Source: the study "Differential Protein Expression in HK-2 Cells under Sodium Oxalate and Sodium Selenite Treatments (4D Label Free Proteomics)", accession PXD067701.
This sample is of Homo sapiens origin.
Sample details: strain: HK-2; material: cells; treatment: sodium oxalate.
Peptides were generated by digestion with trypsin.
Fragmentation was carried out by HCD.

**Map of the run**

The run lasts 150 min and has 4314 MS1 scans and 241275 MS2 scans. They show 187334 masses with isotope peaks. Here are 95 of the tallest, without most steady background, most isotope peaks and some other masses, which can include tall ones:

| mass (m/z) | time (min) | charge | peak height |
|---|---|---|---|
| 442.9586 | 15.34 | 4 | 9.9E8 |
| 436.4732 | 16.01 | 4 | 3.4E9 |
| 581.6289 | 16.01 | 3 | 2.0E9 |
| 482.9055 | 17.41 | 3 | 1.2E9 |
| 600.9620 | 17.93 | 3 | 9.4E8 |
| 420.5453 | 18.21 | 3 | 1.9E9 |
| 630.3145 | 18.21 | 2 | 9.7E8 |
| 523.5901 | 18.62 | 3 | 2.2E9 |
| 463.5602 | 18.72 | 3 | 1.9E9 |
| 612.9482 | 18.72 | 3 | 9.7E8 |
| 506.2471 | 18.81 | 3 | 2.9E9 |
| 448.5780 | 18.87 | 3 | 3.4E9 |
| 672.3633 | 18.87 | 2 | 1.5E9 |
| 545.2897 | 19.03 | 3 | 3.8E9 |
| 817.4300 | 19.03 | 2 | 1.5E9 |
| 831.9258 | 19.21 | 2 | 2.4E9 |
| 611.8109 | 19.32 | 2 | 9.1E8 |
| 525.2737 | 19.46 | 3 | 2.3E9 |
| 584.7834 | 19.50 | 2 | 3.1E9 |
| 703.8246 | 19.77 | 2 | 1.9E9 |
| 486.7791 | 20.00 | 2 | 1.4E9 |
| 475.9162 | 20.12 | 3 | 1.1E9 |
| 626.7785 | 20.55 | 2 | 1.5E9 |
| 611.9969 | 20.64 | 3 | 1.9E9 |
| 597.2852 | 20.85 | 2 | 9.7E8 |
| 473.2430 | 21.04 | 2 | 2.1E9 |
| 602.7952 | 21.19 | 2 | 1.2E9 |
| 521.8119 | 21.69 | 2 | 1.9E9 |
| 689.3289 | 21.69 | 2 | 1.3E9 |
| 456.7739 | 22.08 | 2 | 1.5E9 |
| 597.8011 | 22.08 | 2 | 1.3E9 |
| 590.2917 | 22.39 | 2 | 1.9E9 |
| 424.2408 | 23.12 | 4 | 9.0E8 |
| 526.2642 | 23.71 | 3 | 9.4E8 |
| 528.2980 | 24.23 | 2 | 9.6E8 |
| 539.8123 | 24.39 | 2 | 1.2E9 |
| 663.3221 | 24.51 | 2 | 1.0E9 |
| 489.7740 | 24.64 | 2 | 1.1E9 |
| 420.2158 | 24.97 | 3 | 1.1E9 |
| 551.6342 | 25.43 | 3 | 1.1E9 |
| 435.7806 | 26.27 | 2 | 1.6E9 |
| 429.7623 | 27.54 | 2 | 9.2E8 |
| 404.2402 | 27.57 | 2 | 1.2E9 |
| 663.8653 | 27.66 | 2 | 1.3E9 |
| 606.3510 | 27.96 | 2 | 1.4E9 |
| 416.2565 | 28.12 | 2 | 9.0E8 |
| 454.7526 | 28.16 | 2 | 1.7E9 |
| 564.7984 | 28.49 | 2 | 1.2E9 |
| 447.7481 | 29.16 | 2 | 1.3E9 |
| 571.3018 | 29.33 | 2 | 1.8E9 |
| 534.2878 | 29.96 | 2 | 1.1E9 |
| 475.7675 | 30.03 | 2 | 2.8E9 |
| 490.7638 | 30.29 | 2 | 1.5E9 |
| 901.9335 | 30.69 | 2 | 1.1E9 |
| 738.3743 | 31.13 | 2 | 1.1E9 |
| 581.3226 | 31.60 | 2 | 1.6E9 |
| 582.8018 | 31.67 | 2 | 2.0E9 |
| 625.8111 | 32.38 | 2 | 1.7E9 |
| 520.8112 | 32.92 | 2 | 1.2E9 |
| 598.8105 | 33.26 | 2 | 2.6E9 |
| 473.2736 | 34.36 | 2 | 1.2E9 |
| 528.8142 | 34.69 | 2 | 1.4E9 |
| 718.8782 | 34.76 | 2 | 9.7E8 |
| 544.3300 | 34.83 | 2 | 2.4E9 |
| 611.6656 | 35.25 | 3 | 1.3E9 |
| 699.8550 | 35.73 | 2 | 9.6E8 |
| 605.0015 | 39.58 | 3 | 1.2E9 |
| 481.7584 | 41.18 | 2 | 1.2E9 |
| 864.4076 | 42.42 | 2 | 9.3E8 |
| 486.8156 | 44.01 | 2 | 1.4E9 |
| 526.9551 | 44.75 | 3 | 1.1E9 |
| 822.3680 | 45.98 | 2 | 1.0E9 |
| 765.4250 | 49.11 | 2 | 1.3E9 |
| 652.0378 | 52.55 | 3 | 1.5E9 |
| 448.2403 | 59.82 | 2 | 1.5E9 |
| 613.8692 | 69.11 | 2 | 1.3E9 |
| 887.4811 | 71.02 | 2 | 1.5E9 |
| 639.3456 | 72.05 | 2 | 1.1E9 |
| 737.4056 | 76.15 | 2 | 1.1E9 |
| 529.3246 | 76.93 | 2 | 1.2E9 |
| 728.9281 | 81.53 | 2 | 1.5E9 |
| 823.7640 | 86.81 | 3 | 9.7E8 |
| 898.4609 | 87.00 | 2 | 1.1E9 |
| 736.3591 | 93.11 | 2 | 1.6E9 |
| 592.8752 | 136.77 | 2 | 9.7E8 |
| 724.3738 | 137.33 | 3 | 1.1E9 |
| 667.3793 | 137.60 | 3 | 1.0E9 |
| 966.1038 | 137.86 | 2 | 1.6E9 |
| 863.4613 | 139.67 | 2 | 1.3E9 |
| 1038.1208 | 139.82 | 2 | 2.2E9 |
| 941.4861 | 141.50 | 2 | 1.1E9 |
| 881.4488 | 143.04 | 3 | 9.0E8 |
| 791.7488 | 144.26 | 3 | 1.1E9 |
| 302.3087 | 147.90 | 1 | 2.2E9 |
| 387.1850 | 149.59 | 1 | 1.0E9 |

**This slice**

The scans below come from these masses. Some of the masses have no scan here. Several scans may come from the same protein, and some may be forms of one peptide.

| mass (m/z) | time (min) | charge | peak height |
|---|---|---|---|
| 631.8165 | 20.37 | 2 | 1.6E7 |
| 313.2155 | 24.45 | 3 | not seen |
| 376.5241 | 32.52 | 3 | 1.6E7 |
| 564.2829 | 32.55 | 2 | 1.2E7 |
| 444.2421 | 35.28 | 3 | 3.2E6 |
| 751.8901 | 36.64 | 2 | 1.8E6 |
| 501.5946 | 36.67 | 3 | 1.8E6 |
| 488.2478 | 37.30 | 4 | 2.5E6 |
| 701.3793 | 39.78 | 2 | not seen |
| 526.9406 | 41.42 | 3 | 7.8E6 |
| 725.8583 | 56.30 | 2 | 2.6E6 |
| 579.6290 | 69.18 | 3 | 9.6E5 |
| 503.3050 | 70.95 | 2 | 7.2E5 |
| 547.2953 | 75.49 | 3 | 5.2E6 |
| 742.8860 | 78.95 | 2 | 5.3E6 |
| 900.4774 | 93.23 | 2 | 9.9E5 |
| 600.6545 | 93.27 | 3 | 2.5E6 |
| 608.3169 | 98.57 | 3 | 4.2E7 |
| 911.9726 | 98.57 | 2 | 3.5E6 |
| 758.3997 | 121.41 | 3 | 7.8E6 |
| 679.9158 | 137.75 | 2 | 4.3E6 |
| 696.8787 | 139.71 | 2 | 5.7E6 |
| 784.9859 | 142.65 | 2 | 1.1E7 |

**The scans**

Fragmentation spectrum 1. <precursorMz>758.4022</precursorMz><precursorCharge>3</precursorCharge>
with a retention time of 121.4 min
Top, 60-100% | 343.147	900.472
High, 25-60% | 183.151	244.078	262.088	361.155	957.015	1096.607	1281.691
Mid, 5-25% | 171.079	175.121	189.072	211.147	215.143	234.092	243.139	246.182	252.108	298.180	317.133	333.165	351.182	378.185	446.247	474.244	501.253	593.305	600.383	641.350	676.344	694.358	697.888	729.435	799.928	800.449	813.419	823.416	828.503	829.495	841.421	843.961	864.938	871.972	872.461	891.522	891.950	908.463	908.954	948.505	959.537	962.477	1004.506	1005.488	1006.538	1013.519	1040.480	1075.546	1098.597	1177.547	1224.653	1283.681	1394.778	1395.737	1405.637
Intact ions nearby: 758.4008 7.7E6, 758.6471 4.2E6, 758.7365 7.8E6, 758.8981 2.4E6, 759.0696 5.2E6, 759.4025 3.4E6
Fragment matches:
m/z 900.472: y17²⁺
m/z 343.147: b3-H2O
m/z 957.015: y18²⁺
m/z 244.078: b2-H2O
m/z 361.155: b3
m/z 262.088: b2
m/z 1281.691: y11
m/z 1096.607: y9
m/z 234.092: a2
m/z 959.537: y8
m/z 871.972: y16²⁺
m/z 1006.538: y19²⁺
m/z 828.503: y7
m/z 729.435: y6
m/z 697.888: y12²⁺
m/z 891.950: y17-NH3²⁺
m/z 799.928: y14²⁺
m/z 1177.547: b12
m/z 1394.778: y12
m/z 948.505: y18-NH3²⁺
m/z 175.121: y1
m/z 474.244: b4
m/z 1224.653: y10
m/z 333.165: a3
m/z 600.383: y5
m/z 1005.488: b19-H2O²⁺
m/z 446.247: a4
m/z 641.350: y11²⁺
Leading candidate: C[+57.0215]TVIGGSGFLGQHMVEQLLAR
How sure: 99%
Other contenders: none in contention
From: Sterol-4-alpha-carboxylate 3-dehydrogenase, decarboxylating (NSDHL, Q15738)
Looks chimeric with: NHVLETFYPISPIIDLHEC[+57.0215]NIYDVK (4+, m/z 758.14): y2 246.182, b3 351.182, b5 593.305, b6 694.358, y8 1040.480

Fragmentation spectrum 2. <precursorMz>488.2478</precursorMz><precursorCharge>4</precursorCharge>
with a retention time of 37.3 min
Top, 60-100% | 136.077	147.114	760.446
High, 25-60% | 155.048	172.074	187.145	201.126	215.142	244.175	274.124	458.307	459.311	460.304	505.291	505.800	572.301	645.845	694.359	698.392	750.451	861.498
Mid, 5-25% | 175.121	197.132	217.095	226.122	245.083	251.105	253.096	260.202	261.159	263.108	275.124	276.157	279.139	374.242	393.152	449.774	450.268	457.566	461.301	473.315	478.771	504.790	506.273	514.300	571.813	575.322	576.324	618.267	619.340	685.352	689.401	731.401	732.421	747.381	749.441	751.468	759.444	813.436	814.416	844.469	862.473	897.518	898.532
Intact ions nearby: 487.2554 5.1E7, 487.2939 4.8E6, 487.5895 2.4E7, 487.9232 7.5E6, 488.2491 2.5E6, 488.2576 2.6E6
Fragment matches:
m/z 136.077: imm(Y)
m/z 147.114: y1
m/z 694.359: y11²⁺
m/z 374.242: y3
m/z 261.159: y2
m/z 473.315: y4
m/z 618.267: b9²⁺
m/z 844.469: y7
m/z 685.352: y11-H2O²⁺
Leading candidate: FYHDWNDKEIEVLNK
How sure: 99%
Other contenders: none in contention
From: Obg-like ATPase 1 (OLA1, Q9NTK5)

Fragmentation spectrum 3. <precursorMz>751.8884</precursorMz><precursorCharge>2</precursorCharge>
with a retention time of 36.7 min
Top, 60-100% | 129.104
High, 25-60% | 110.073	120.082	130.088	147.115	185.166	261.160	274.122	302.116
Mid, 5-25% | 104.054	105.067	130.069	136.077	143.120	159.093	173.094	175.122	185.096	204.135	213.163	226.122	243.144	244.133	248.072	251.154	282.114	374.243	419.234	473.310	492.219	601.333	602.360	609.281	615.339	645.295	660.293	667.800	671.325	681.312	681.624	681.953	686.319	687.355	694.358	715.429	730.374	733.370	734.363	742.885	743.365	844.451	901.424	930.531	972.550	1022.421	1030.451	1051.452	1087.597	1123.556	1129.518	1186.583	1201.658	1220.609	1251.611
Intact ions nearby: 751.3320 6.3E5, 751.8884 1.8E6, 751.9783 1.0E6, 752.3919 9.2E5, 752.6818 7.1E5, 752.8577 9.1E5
Relative to scan 2, the neutral mass is about 447.20 Da lighter. Shared peaks include scan 2's y1, y2, y3, y4 and y11²⁺.
Fragment matches:
m/z 129.104: y1-H2O
m/z 261.160: y2
m/z 147.115: y1
m/z 274.122: a2
m/z 302.116: b2
m/z 130.088: y1-NH3
m/z 743.365: precursor-NH3²⁺
m/z 694.358: y11²⁺
m/z 374.243: y3
m/z 1030.451: b8
m/z 244.133: y2-NH3
m/z 1129.518: b9
m/z 1087.597: y9
m/z 742.885: precursor-H2O²⁺
m/z 159.093: imm(W)
m/z 715.429: y6
m/z 901.424: b7
m/z 473.310: y4
m/z 601.333: y10²⁺
m/z 1201.658: y10
m/z 602.360: y5
Leading candidate: DWNDKEIEVLNK
How sure: 99%
Other contenders: none in contention
From: Obg-like ATPase 1 (OLA1, Q9NTK5)

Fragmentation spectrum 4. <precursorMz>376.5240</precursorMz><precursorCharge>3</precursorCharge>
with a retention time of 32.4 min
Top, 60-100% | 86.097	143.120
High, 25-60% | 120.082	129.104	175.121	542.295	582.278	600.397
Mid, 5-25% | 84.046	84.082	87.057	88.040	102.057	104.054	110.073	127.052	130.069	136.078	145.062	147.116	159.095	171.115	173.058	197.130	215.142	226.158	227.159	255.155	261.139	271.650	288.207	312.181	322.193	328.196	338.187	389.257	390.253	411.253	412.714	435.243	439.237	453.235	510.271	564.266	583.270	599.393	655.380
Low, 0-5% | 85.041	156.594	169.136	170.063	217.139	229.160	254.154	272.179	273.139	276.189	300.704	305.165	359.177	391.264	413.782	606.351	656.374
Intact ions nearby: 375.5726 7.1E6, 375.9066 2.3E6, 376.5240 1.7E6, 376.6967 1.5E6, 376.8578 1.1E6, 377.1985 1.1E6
Fragment matches:
m/z 86.097: imm(L/I)
m/z 175.121: y1
m/z 542.295: y4
m/z 88.040: a1
m/z 411.253: y3
m/z 312.181: y2
m/z 159.095: imm(W)
m/z 655.380: y5
m/z 104.054: imm(M)
m/z 87.057: imm(N)
m/z 145.062: a2
m/z 110.073: imm(H)
m/z 173.058: b2
m/z 271.650: y4²⁺
m/z 328.196: y5²⁺
m/z 156.594: y2²⁺
Leading candidate: DGNWLMVHR
How sure: 99%
Other contenders: none in contention
From: Copine-3 (CPNE3, O75131)

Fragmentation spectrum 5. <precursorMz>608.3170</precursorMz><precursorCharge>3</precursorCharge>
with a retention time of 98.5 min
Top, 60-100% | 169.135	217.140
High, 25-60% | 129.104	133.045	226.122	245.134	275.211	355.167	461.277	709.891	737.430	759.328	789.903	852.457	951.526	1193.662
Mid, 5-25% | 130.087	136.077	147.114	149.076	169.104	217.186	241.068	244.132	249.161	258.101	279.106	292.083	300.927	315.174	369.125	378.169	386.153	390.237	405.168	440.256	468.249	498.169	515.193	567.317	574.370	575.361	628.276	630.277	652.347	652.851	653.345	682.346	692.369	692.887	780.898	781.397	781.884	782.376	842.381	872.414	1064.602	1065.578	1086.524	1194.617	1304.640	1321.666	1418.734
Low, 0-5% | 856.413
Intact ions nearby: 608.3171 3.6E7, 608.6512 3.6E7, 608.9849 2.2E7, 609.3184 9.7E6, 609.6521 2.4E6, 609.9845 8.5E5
Fragment matches:
m/z 217.140: a2
m/z 709.891: y12²⁺
m/z 852.457: y7
m/z 951.526: y8
m/z 275.211: y2
m/z 789.903: y13²⁺
m/z 133.045: imm(C(cam))
m/z 226.122: int PQ
m/z 355.167: int PQE
m/z 461.277: y4
m/z 737.430: y6
m/z 1193.662: y10
m/z 759.328: b6
m/z 129.104: y1-H2O
m/z 245.134: b2
m/z 136.077: imm(Y)
m/z 405.168: b3
m/z 1064.602: y9
m/z 781.397: y13-NH3²⁺
m/z 574.370: y5
m/z 468.249: int PQEI
m/z 386.153: int C[+57.0215]PQ
m/z 390.237: y3
m/z 147.114: y1
m/z 780.898: y13-H2O²⁺
m/z 652.851: y11-NH3²⁺
m/z 292.083: int MC[+57.0215]
m/z 130.087: y1-NH3
m/z 567.317: int PQEIV
m/z 682.346: int PQEIVD
m/z 244.132: int DK
m/z 652.347: y11-H2O²⁺
m/z 872.414: b7
m/z 630.277: b5
m/z 378.169: int VDY
m/z 1086.524: b9
Leading candidate: LMC[+57.0215]PQEIVDYIADKK
How sure: 99%
Other contenders: none in contention
From: Acyl carrier protein, mitochondrial (NDUFAB1, O14561)

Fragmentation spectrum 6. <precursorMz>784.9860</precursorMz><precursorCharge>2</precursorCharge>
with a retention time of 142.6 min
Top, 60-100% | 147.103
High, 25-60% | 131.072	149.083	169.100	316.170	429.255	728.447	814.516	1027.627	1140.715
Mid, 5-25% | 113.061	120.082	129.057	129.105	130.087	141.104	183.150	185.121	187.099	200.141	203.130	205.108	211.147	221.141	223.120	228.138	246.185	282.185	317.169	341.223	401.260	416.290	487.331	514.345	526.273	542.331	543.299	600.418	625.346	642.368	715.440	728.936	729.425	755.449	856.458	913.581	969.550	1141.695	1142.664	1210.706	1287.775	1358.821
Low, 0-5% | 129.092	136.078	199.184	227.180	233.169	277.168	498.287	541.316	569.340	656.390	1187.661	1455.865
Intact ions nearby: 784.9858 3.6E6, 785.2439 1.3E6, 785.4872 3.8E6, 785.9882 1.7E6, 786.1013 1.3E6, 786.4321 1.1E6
Fragment matches:
m/z 316.170: int PAF
m/z 1027.627: y10
m/z 814.516: y8
m/z 429.255: b4
m/z 728.447: y14²⁺
m/z 1140.715: y11
m/z 401.260: a4
m/z 282.185: b3
m/z 211.147: b2
m/z 183.150: a2
m/z 1287.775: y12
m/z 1358.821: y13
m/z 913.581: y9
m/z 715.440: y7
m/z 600.418: y6
m/z 246.185: y2
m/z 416.290: y4
m/z 487.331: y5
m/z 120.082: imm(F)
m/z 969.550: b9
m/z 642.368: int PAFLNV
m/z 543.299: int PAFLN
m/z 130.087: y1-NH3
m/z 755.449: b7
m/z 341.223: int AGLV
m/z 1210.706: b12
m/z 542.331: b5
m/z 514.345: a5
m/z 129.105: y1-H2O
m/z 656.390: b6
m/z 1455.865: y14
Leading candidate: IPAFLNVVDIAGLVK
How sure: 99%
Other contenders: none in contention
From: Obg-like ATPase 1 (OLA1, Q9NTK5)

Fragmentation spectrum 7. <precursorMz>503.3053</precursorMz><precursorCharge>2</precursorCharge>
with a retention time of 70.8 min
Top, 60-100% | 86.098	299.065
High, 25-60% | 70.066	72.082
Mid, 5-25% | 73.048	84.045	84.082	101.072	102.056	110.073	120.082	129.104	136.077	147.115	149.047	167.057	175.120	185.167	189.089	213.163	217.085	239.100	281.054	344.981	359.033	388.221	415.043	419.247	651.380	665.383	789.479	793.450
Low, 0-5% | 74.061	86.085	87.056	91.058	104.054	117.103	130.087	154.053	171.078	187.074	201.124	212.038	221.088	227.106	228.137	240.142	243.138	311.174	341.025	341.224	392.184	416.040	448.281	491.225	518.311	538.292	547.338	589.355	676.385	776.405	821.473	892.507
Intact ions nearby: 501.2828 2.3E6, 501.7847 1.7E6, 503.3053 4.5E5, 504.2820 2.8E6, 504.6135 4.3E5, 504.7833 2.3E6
Fragment matches:
m/z 86.098: imm(L/I)
m/z 72.082: imm(V)
m/z 70.066: imm(P)
m/z 185.167: a2
m/z 120.082: imm(F)
m/z 793.450: y6
m/z 665.383: y5
m/z 419.247: y3
m/z 101.072: imm(Q)
m/z 175.120: y1
m/z 84.045: imm(Q-NH3)
m/z 213.163: b2
m/z 518.311: y4
m/z 776.405: y6-NH3
m/z 341.224: b3
m/z 228.137: int VQ
m/z 892.507: y7
Leading candidate: IVQFVPFR
How sure: 85%
Other contenders: anything else [15%]
From: Copine-3 (CPNE3, O75131) (or a close relative)

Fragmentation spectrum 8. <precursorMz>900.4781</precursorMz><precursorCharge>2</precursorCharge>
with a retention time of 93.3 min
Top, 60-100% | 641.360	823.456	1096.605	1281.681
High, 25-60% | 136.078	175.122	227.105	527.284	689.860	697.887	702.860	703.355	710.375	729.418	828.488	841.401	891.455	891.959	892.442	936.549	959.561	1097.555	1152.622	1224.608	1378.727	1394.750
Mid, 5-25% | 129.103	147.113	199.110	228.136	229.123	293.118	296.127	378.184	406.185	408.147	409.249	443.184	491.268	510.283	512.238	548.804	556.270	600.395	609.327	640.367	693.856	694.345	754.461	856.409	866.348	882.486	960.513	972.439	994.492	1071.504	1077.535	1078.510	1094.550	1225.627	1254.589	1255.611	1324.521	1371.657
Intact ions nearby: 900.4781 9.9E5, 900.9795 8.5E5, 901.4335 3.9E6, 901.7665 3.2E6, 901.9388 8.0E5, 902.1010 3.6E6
Against scan 1, the neutral mass is about 473.24 Da lighter. Shared peaks include scan 1's y1, y5, y6, y7, y9, y11, y12 and y12²⁺.
Fragment matches:
m/z 1281.681: y11
m/z 1096.605: y9
m/z 175.122: y1
m/z 891.959: precursor-NH3²⁺
m/z 697.887: y12²⁺
m/z 891.455: precursor-H2O²⁺
m/z 729.418: y6
m/z 841.401: b9
m/z 828.488: y7
m/z 1394.750: y12
m/z 1071.504: b11
m/z 548.804: y9²⁺
m/z 972.439: b10
m/z 600.395: y5
Leading candidate: GGSGFLGQHMVEQLLAR
How sure: 99%
Other contenders: none in contention
From: Sterol-4-alpha-carboxylate 3-dehydrogenase, decarboxylating (NSDHL, Q15738)

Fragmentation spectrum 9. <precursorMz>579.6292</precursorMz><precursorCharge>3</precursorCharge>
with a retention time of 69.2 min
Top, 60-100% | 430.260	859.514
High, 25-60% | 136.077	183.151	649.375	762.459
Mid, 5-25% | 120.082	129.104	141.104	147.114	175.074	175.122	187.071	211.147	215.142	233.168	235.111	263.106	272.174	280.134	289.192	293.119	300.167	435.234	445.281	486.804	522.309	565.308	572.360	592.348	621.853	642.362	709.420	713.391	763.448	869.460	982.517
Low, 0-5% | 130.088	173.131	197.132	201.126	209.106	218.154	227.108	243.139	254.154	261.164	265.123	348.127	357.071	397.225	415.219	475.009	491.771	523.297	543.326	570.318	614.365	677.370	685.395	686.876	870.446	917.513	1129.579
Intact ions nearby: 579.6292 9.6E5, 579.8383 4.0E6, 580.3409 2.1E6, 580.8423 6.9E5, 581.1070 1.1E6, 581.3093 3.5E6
Fragment matches:
m/z 136.077: imm(Y)
m/z 120.082: imm(F)
m/z 869.460: y7
m/z 565.308: y9²⁺
m/z 709.420: y6
m/z 175.122: y1
m/z 572.360: y5
m/z 175.074: a2
m/z 435.234: y7²⁺
m/z 621.853: y10²⁺
m/z 348.127: b3-H2O
m/z 677.370: y11-H2O²⁺
m/z 491.771: y8²⁺
Leading candidate: DSYEIFIC[+57.0215]HANVIR
How sure: 90%
Other contenders: none in contention
From: Serine/threonine-protein phosphatase PGAM5, mitochondrial (PGAM5, Q96HS1)

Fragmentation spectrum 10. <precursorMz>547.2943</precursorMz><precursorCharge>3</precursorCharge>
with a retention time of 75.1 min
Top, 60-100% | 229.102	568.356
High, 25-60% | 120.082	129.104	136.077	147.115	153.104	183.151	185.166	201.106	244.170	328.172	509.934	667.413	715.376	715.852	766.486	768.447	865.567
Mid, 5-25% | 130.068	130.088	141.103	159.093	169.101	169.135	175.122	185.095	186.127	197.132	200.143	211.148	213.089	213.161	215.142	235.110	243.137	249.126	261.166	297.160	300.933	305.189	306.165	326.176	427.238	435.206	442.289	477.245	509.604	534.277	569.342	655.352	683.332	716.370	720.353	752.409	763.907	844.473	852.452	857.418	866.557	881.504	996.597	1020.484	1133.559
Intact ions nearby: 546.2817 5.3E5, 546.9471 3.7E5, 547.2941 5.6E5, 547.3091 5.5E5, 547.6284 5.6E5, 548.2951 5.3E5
Fragment matches:
m/z 715.376: y11²⁺
m/z 183.151: a2
m/z 136.077: imm(Y)
m/z 1020.484: y7
m/z 175.122: y1
m/z 857.418: y6
m/z 306.165: y2
m/z 211.148: b2
m/z 720.353: y5
m/z 477.245: y11³⁺
m/z 534.277: y4
m/z 435.206: y3
m/z 159.093: imm(W)
m/z 1133.559: y8
Leading candidate: LPPAQLYHWVEMR
How sure: 99%
Other contenders: none in contention
From: Optic atrophy 3 protein (OPA3, Q9H6K4)

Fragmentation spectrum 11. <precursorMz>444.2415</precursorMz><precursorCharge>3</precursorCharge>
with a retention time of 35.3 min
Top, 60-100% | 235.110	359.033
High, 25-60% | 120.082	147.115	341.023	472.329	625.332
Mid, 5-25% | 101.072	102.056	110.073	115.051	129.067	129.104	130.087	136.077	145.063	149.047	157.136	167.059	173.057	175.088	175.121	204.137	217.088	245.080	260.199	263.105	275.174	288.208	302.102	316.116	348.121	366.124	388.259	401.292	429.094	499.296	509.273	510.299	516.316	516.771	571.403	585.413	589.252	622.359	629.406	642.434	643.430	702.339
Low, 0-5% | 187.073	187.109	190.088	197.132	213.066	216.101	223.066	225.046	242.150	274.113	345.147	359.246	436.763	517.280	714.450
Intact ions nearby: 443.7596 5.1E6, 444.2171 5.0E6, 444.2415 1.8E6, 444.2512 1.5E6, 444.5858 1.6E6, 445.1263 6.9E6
Fragment matches:
m/z 147.115: y1
m/z 129.104: y1-H2O
m/z 136.077: imm(Y)
m/z 130.087: y1-NH3
m/z 110.073: imm(H)
m/z 509.273: y5
m/z 516.771: y9²⁺
m/z 115.051: b2
m/z 622.359: y6
Leading candidate: GGALC[+57.0215]HILGAAYK
How sure: 70%
Other contenders: anything else [30%]
From: SWI/SNF complex subunit SMARCC1 (SMARCC1, Q92922), if the peptide is right

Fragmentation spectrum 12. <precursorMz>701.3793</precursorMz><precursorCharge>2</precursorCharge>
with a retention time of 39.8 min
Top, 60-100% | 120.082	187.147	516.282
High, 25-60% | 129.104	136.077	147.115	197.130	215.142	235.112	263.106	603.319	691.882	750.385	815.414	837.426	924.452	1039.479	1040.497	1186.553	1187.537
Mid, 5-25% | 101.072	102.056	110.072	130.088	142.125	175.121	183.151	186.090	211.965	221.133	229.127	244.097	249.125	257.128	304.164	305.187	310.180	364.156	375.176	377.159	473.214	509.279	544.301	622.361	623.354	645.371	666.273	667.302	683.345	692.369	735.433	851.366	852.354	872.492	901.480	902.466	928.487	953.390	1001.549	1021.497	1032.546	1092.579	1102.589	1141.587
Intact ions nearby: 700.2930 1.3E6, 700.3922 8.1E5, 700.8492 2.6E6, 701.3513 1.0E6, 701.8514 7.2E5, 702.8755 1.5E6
Fragment matches:
m/z 129.104: y1-H2O
m/z 147.115: y1
m/z 136.077: imm(Y)
m/z 186.090: b3
m/z 130.088: y1-NH3
m/z 692.369: precursor-H2O²⁺
m/z 310.180: y2
m/z 1092.579: b12
m/z 667.302: b7
m/z 622.361: y6
m/z 110.072: imm(H)
m/z 1032.546: y9
m/z 509.279: y5
m/z 257.128: b4
m/z 101.072: a2
Leading candidate: AGGALC[+57.0215]HILGAAYK
How sure: 99%
Other contenders: none in contention
From: SWI/SNF complex subunit SMARCC1 (SMARCC1, Q92922)
Looks chimeric with: LTFDSSFSPNTGK (2+, m/z 700.85): b2 215.142, y3 305.187, y5 516.282, y6 603.319, y7 750.385, y8 837.426, y9 924.452, y10 1039.479, y11 1186.553

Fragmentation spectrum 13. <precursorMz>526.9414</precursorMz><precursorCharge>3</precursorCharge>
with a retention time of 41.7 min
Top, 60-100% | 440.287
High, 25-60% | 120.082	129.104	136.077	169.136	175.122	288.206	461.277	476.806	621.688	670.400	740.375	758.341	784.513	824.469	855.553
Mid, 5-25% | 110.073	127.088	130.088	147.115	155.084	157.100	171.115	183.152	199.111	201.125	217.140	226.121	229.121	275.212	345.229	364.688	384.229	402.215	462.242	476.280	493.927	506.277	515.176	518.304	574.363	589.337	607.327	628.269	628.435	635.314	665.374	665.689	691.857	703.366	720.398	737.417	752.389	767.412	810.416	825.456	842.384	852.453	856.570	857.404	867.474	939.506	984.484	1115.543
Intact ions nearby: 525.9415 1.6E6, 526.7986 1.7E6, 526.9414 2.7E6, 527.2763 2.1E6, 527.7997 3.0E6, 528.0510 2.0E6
Against scan 5, the neutral mass is about 244.13 Da lighter. The peaks in common include scan 5's y1, y2, y4, y5, y6 and y7. Moved by the same mass: scan 5's b9 to 842.384 (b7 here).
Fragment matches:
m/z 136.077: imm(Y)
m/z 129.104: y1-H2O
m/z 461.277: y4
m/z 147.115: y1
m/z 720.398: y6-NH3
m/z 852.453: y7
m/z 275.212: y2
m/z 842.384: b7
m/z 574.363: y5
m/z 628.269: b5
m/z 737.417: y6
m/z 130.088: y1-NH3
Leading candidate: C[+57.0215]PQEIVDYIADKK
How sure: 95%
Other contenders: none in contention
From: Acyl carrier protein, mitochondrial (NDUFAB1, O14561)

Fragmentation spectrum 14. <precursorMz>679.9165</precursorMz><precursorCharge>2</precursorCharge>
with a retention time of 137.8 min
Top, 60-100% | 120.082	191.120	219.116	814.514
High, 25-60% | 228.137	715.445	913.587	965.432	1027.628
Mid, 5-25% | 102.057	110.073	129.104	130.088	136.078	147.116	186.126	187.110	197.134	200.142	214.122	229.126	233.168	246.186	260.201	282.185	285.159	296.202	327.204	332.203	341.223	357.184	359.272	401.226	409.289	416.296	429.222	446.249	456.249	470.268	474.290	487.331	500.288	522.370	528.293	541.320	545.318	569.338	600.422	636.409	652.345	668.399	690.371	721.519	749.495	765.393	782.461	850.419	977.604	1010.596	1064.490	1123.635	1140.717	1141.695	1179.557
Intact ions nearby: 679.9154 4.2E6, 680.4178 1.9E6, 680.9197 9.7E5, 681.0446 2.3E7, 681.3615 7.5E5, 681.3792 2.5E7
Against scan 6, the neutral mass is about 210.14 Da lighter. Recurring here: that scan's y4, y5, y6, y7, y8, y9, y10 and y11. Moved by the same mass: scan 6's b4 to 219.116 (b2 here), b6 to 446.249 (b4 here), b7 to 545.318 (b5 here).
Fragment matches:
m/z 219.116: b2
m/z 814.514: y8
m/z 191.120: a2
m/z 120.082: imm(F)
m/z 1027.628: y10
m/z 715.445: y7
m/z 228.137: int LN
m/z 913.587: y9
m/z 487.331: y5
m/z 147.116: y1
m/z 1140.717: y11
m/z 600.422: y6
m/z 416.296: y4
m/z 332.203: b3
m/z 446.249: b4
m/z 545.318: b5
m/z 246.186: y2
m/z 186.126: int NV-CO
m/z 129.104: y1-H2O
m/z 214.122: int NV
m/z 429.222: b4-NH3
m/z 130.088: y1-NH3
m/z 528.293: b5-NH3
m/z 359.272: y3
m/z 1010.596: y10-NH3
m/z 341.223: int AGLV
m/z 357.184: int DIAG
m/z 200.142: int LN-CO
Leading candidate: AFLNVVDIAGLVK
How sure: 99%
Other contenders: none in contention
From: Obg-like ATPase 1 (OLA1, Q9NTK5)

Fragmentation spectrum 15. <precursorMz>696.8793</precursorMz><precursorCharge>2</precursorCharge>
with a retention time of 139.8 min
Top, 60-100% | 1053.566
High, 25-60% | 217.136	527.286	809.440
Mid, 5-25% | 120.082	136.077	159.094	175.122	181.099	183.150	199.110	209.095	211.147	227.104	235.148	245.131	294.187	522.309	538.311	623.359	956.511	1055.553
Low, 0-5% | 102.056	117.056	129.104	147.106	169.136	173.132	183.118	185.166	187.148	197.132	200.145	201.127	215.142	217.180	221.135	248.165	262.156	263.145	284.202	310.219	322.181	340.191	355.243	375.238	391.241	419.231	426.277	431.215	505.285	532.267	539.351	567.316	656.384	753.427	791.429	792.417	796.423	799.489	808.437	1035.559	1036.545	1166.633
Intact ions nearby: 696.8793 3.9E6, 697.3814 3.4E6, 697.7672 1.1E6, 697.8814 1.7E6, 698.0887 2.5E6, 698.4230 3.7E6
Fragment matches:
m/z 1053.566: y8
m/z 809.440: y6
m/z 217.136: int PF-CO
m/z 527.286: y8²⁺
m/z 623.359: y5
m/z 956.511: y7
m/z 245.131: int PF
m/z 209.095: b2-H2O
m/z 120.082: imm(F)
m/z 227.104: b2
m/z 199.110: a2
m/z 522.309: y4
m/z 183.150: int PI-CO
m/z 175.122: y1
m/z 211.147: int PI
m/z 159.094: imm(W)
m/z 375.238: y3
m/z 262.156: y2
m/z 173.132: int LS-CO
m/z 340.191: b3
m/z 431.215: int PFW
m/z 201.127: int LS
m/z 322.181: b3-H2O
m/z 791.429: y6-H2O
m/z 1035.559: y8-H2O
m/z 792.417: y6-NH3
m/z 1036.545: y8-NH3
m/z 419.231: b4-H2O
m/z 102.056: a1
m/z 505.285: y4-NH3
Leading candidate: EPIPFWTFLSR
How sure: 99%
Other contenders: none in contention
From: Sterol-4-alpha-carboxylate 3-dehydrogenase, decarboxylating (NSDHL, Q15738)

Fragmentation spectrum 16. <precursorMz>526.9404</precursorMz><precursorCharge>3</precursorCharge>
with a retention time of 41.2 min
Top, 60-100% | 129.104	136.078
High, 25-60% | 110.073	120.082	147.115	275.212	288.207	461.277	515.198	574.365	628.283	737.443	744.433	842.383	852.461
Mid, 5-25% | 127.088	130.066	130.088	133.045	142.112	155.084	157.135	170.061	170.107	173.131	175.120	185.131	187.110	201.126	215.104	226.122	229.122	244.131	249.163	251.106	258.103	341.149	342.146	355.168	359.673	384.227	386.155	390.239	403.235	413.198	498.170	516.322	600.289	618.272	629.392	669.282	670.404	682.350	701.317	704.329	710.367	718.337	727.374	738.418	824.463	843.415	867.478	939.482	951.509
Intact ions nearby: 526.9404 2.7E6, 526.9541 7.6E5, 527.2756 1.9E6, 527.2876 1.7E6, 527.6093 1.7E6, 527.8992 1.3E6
Same precursor as scan 13 and at about the same time. The peaks in common include scan 13's b5, b7, y1, y2, y4, y5 and y7.
Fragment matches:
m/z 136.078: imm(Y)
m/z 129.104: y1-H2O
m/z 461.277: y4
m/z 515.198: b4
m/z 628.283: b5
m/z 852.461: y7
m/z 275.212: y2
m/z 574.365: y5
m/z 842.383: b7
m/z 147.115: y1
m/z 130.088: y1-NH3
m/z 226.122: int PQ
m/z 185.131: int IA
m/z 355.168: int PQE
m/z 215.104: int VD
m/z 600.289: a5
m/z 157.135: int IA-CO
m/z 187.110: y3-NH3²⁺
m/z 133.045: a1
m/z 386.155: b3
m/z 390.239: y3
m/z 682.350: int PQEIVD
m/z 244.131: int DK
m/z 498.170: b4-NH3
Leading candidate: C[+57.0215]PQEIVDYIADKK
How sure: 99%
Other contenders: none in contention
From: Acyl carrier protein, mitochondrial (NDUFAB1, O14561)

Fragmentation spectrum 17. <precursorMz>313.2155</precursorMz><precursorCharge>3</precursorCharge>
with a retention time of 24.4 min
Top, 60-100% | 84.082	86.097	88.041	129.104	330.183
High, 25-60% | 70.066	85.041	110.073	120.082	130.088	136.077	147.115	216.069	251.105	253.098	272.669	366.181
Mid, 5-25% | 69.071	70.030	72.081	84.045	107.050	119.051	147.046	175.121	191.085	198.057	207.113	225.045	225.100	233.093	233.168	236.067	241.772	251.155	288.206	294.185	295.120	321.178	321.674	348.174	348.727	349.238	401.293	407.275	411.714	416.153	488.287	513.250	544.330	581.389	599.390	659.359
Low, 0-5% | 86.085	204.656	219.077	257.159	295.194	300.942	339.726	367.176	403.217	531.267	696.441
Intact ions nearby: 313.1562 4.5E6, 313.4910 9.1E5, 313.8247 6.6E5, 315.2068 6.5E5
Fragment matches:
m/z 86.097: imm(L/I)
m/z 84.082: imm(K-NH3)
m/z 70.066: imm(P)
m/z 348.727: y6²⁺
m/z 599.390: y5
m/z 175.121: y1
m/z 288.206: y2
m/z 401.293: y3
m/z 581.389: y5-H2O
m/z 339.726: y6-H2O²⁺
m/z 696.441: y6
Leading candidate: IKPPTILR
How sure: 75%
Other contenders: anything else [25%]
From: AP-3 complex subunit mu-1 (AP3M1, Q9Y2T2) (or a close relative), if the peptide is right

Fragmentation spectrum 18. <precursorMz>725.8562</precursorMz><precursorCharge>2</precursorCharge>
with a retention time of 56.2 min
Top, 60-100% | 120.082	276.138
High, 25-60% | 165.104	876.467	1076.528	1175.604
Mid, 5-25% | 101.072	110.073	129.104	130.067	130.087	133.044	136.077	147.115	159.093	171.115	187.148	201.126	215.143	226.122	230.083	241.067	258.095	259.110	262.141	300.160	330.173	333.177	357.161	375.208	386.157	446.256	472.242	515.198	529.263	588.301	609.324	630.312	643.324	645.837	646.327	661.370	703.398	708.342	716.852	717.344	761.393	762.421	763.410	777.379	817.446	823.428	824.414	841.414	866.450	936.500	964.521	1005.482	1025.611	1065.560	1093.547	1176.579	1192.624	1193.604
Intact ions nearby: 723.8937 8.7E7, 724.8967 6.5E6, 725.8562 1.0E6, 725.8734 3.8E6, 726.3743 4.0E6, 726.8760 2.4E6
Against scan 16, the neutral mass is about 128.10 Da lighter. The peaks in common include that scan's b3, b4 and y1. Moved by the same mass: scan 16's y3 to 262.141 (y2 here), y4 to 333.177 (y3 here), y5 to 446.256 (y4 here).
Fragment matches:
m/z 1175.604: y10-H2O
m/z 1176.579: y10-NH3
m/z 147.115: y1
m/z 129.104: y1-H2O
m/z 823.428: y7
m/z 333.177: y3
m/z 1065.560: y9
m/z 716.852: precursor-H2O²⁺
m/z 133.044: a1
m/z 258.095: b2
m/z 130.087: y1-NH3
m/z 136.077: imm(Y)
m/z 936.500: y8
m/z 262.141: y2
m/z 588.301: y10-H2O²⁺
m/z 386.157: b3
m/z 645.837: y11²⁺
m/z 300.160: int IAD
m/z 717.344: precursor-NH3²⁺
m/z 446.256: y4
m/z 1193.604: y10
m/z 609.324: y5
m/z 101.072: imm(Q)
m/z 515.198: b4
Leading candidate: C[+57.0215]PQEIVDYIADK
How sure: 99%
Other contenders: none in contention
From: Acyl carrier protein, mitochondrial (NDUFAB1, O14561)

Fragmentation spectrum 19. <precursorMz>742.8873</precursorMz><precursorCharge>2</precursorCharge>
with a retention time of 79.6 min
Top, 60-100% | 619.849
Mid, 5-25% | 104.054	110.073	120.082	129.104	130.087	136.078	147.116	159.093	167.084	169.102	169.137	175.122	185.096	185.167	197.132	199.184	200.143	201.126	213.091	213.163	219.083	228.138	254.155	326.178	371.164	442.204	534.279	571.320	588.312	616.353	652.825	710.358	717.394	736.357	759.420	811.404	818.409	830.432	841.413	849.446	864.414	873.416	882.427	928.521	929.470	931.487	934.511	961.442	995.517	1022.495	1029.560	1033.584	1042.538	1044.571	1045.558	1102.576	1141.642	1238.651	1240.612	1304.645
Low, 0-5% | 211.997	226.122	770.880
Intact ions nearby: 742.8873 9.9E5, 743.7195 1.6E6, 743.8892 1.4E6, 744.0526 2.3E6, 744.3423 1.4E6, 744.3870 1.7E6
Fragment matches:
m/z 619.849: y11²⁺
m/z 1141.642: y10
m/z 175.122: y1
m/z 931.487: y8
m/z 571.320: y10²⁺
m/z 830.432: y7
m/z 104.054: imm(M)
m/z 219.083: a2
m/z 1238.651: y11
m/z 588.312: y5
m/z 1044.571: y9
Leading candidate: DMPPLTLEGIQDR
How sure: 99%
Other contenders: none in contention
From: Acyl carrier protein, mitochondrial (NDUFAB1, O14561)

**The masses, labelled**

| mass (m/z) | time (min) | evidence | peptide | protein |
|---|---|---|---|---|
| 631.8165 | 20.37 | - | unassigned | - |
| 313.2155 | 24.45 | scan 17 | IKPPTILR (uncertain) | AP3M1 (or a close relative), if the peptide is right |
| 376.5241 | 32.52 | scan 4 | DGNWLMVHR | CPNE3 |
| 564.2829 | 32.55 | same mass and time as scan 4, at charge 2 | DGNWLMVHR | CPNE3 |
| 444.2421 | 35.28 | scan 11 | GGALC[+57.0215]HILGAAYK (uncertain) | SMARCC1, if the peptide is right |
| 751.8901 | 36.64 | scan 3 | DWNDKEIEVLNK | OLA1 |
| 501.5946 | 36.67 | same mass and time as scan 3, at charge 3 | DWNDKEIEVLNK | OLA1 |
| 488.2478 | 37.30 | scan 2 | FYHDWNDKEIEVLNK | OLA1 |
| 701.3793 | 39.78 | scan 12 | AGGALC[+57.0215]HILGAAYK | SMARCC1 |
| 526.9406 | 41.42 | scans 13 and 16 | C[+57.0215]PQEIVDYIADKK | NDUFAB1 |
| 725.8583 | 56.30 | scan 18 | C[+57.0215]PQEIVDYIADK | NDUFAB1 |
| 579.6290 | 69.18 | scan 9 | DSYEIFIC[+57.0215]HANVIR | PGAM5 |
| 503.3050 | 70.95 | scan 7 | IVQFVPFR | CPNE3 (or a close relative) |
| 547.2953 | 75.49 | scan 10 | LPPAQLYHWVEMR | OPA3 |
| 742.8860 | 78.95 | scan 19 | DMPPLTLEGIQDR | NDUFAB1 |
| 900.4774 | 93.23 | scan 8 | GGSGFLGQHMVEQLLAR | NSDHL |
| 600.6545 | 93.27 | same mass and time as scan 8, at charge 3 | GGSGFLGQHMVEQLLAR | NSDHL |
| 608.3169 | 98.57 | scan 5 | LMC[+57.0215]PQEIVDYIADKK | NDUFAB1 |
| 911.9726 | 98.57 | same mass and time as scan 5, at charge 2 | LMC[+57.0215]PQEIVDYIADKK | NDUFAB1 |
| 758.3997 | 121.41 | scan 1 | C[+57.0215]TVIGGSGFLGQHMVEQLLAR | NSDHL |
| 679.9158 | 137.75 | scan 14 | AFLNVVDIAGLVK | OLA1 |
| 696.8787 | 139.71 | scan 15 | EPIPFWTFLSR | NSDHL |
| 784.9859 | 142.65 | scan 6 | IPAFLNVVDIAGLVK | OLA1 |

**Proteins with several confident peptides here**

- Scans 1, 8 and 15: 3 peptides of Sterol-4-alpha-carboxylate 3-dehydrogenase, decarboxylating (NSDHL, Q15738). These scans cover residues 40-60 and 271-281 of its 373 residues.
- Scans 2, 3, 6 and 14: 4 peptides of Obg-like ATPase 1 (OLA1, Q9NTK5). These scans cover residues 84-98 and 202-216 of its 396 residues.
- Scans 4 and 7: 2 peptides of Copine-3 (CPNE3, O75131). These scans cover residues 171-179 and 486-493 of its 537 residues. 1 of the peptides could also come from a close relative.
- Scans 5, 13, 16, 18 and 19: 4 peptides of Acyl carrier protein, mitochondrial (NDUFAB1, O14561). These scans cover residues 70-82 and 138-152 of its 156 residues.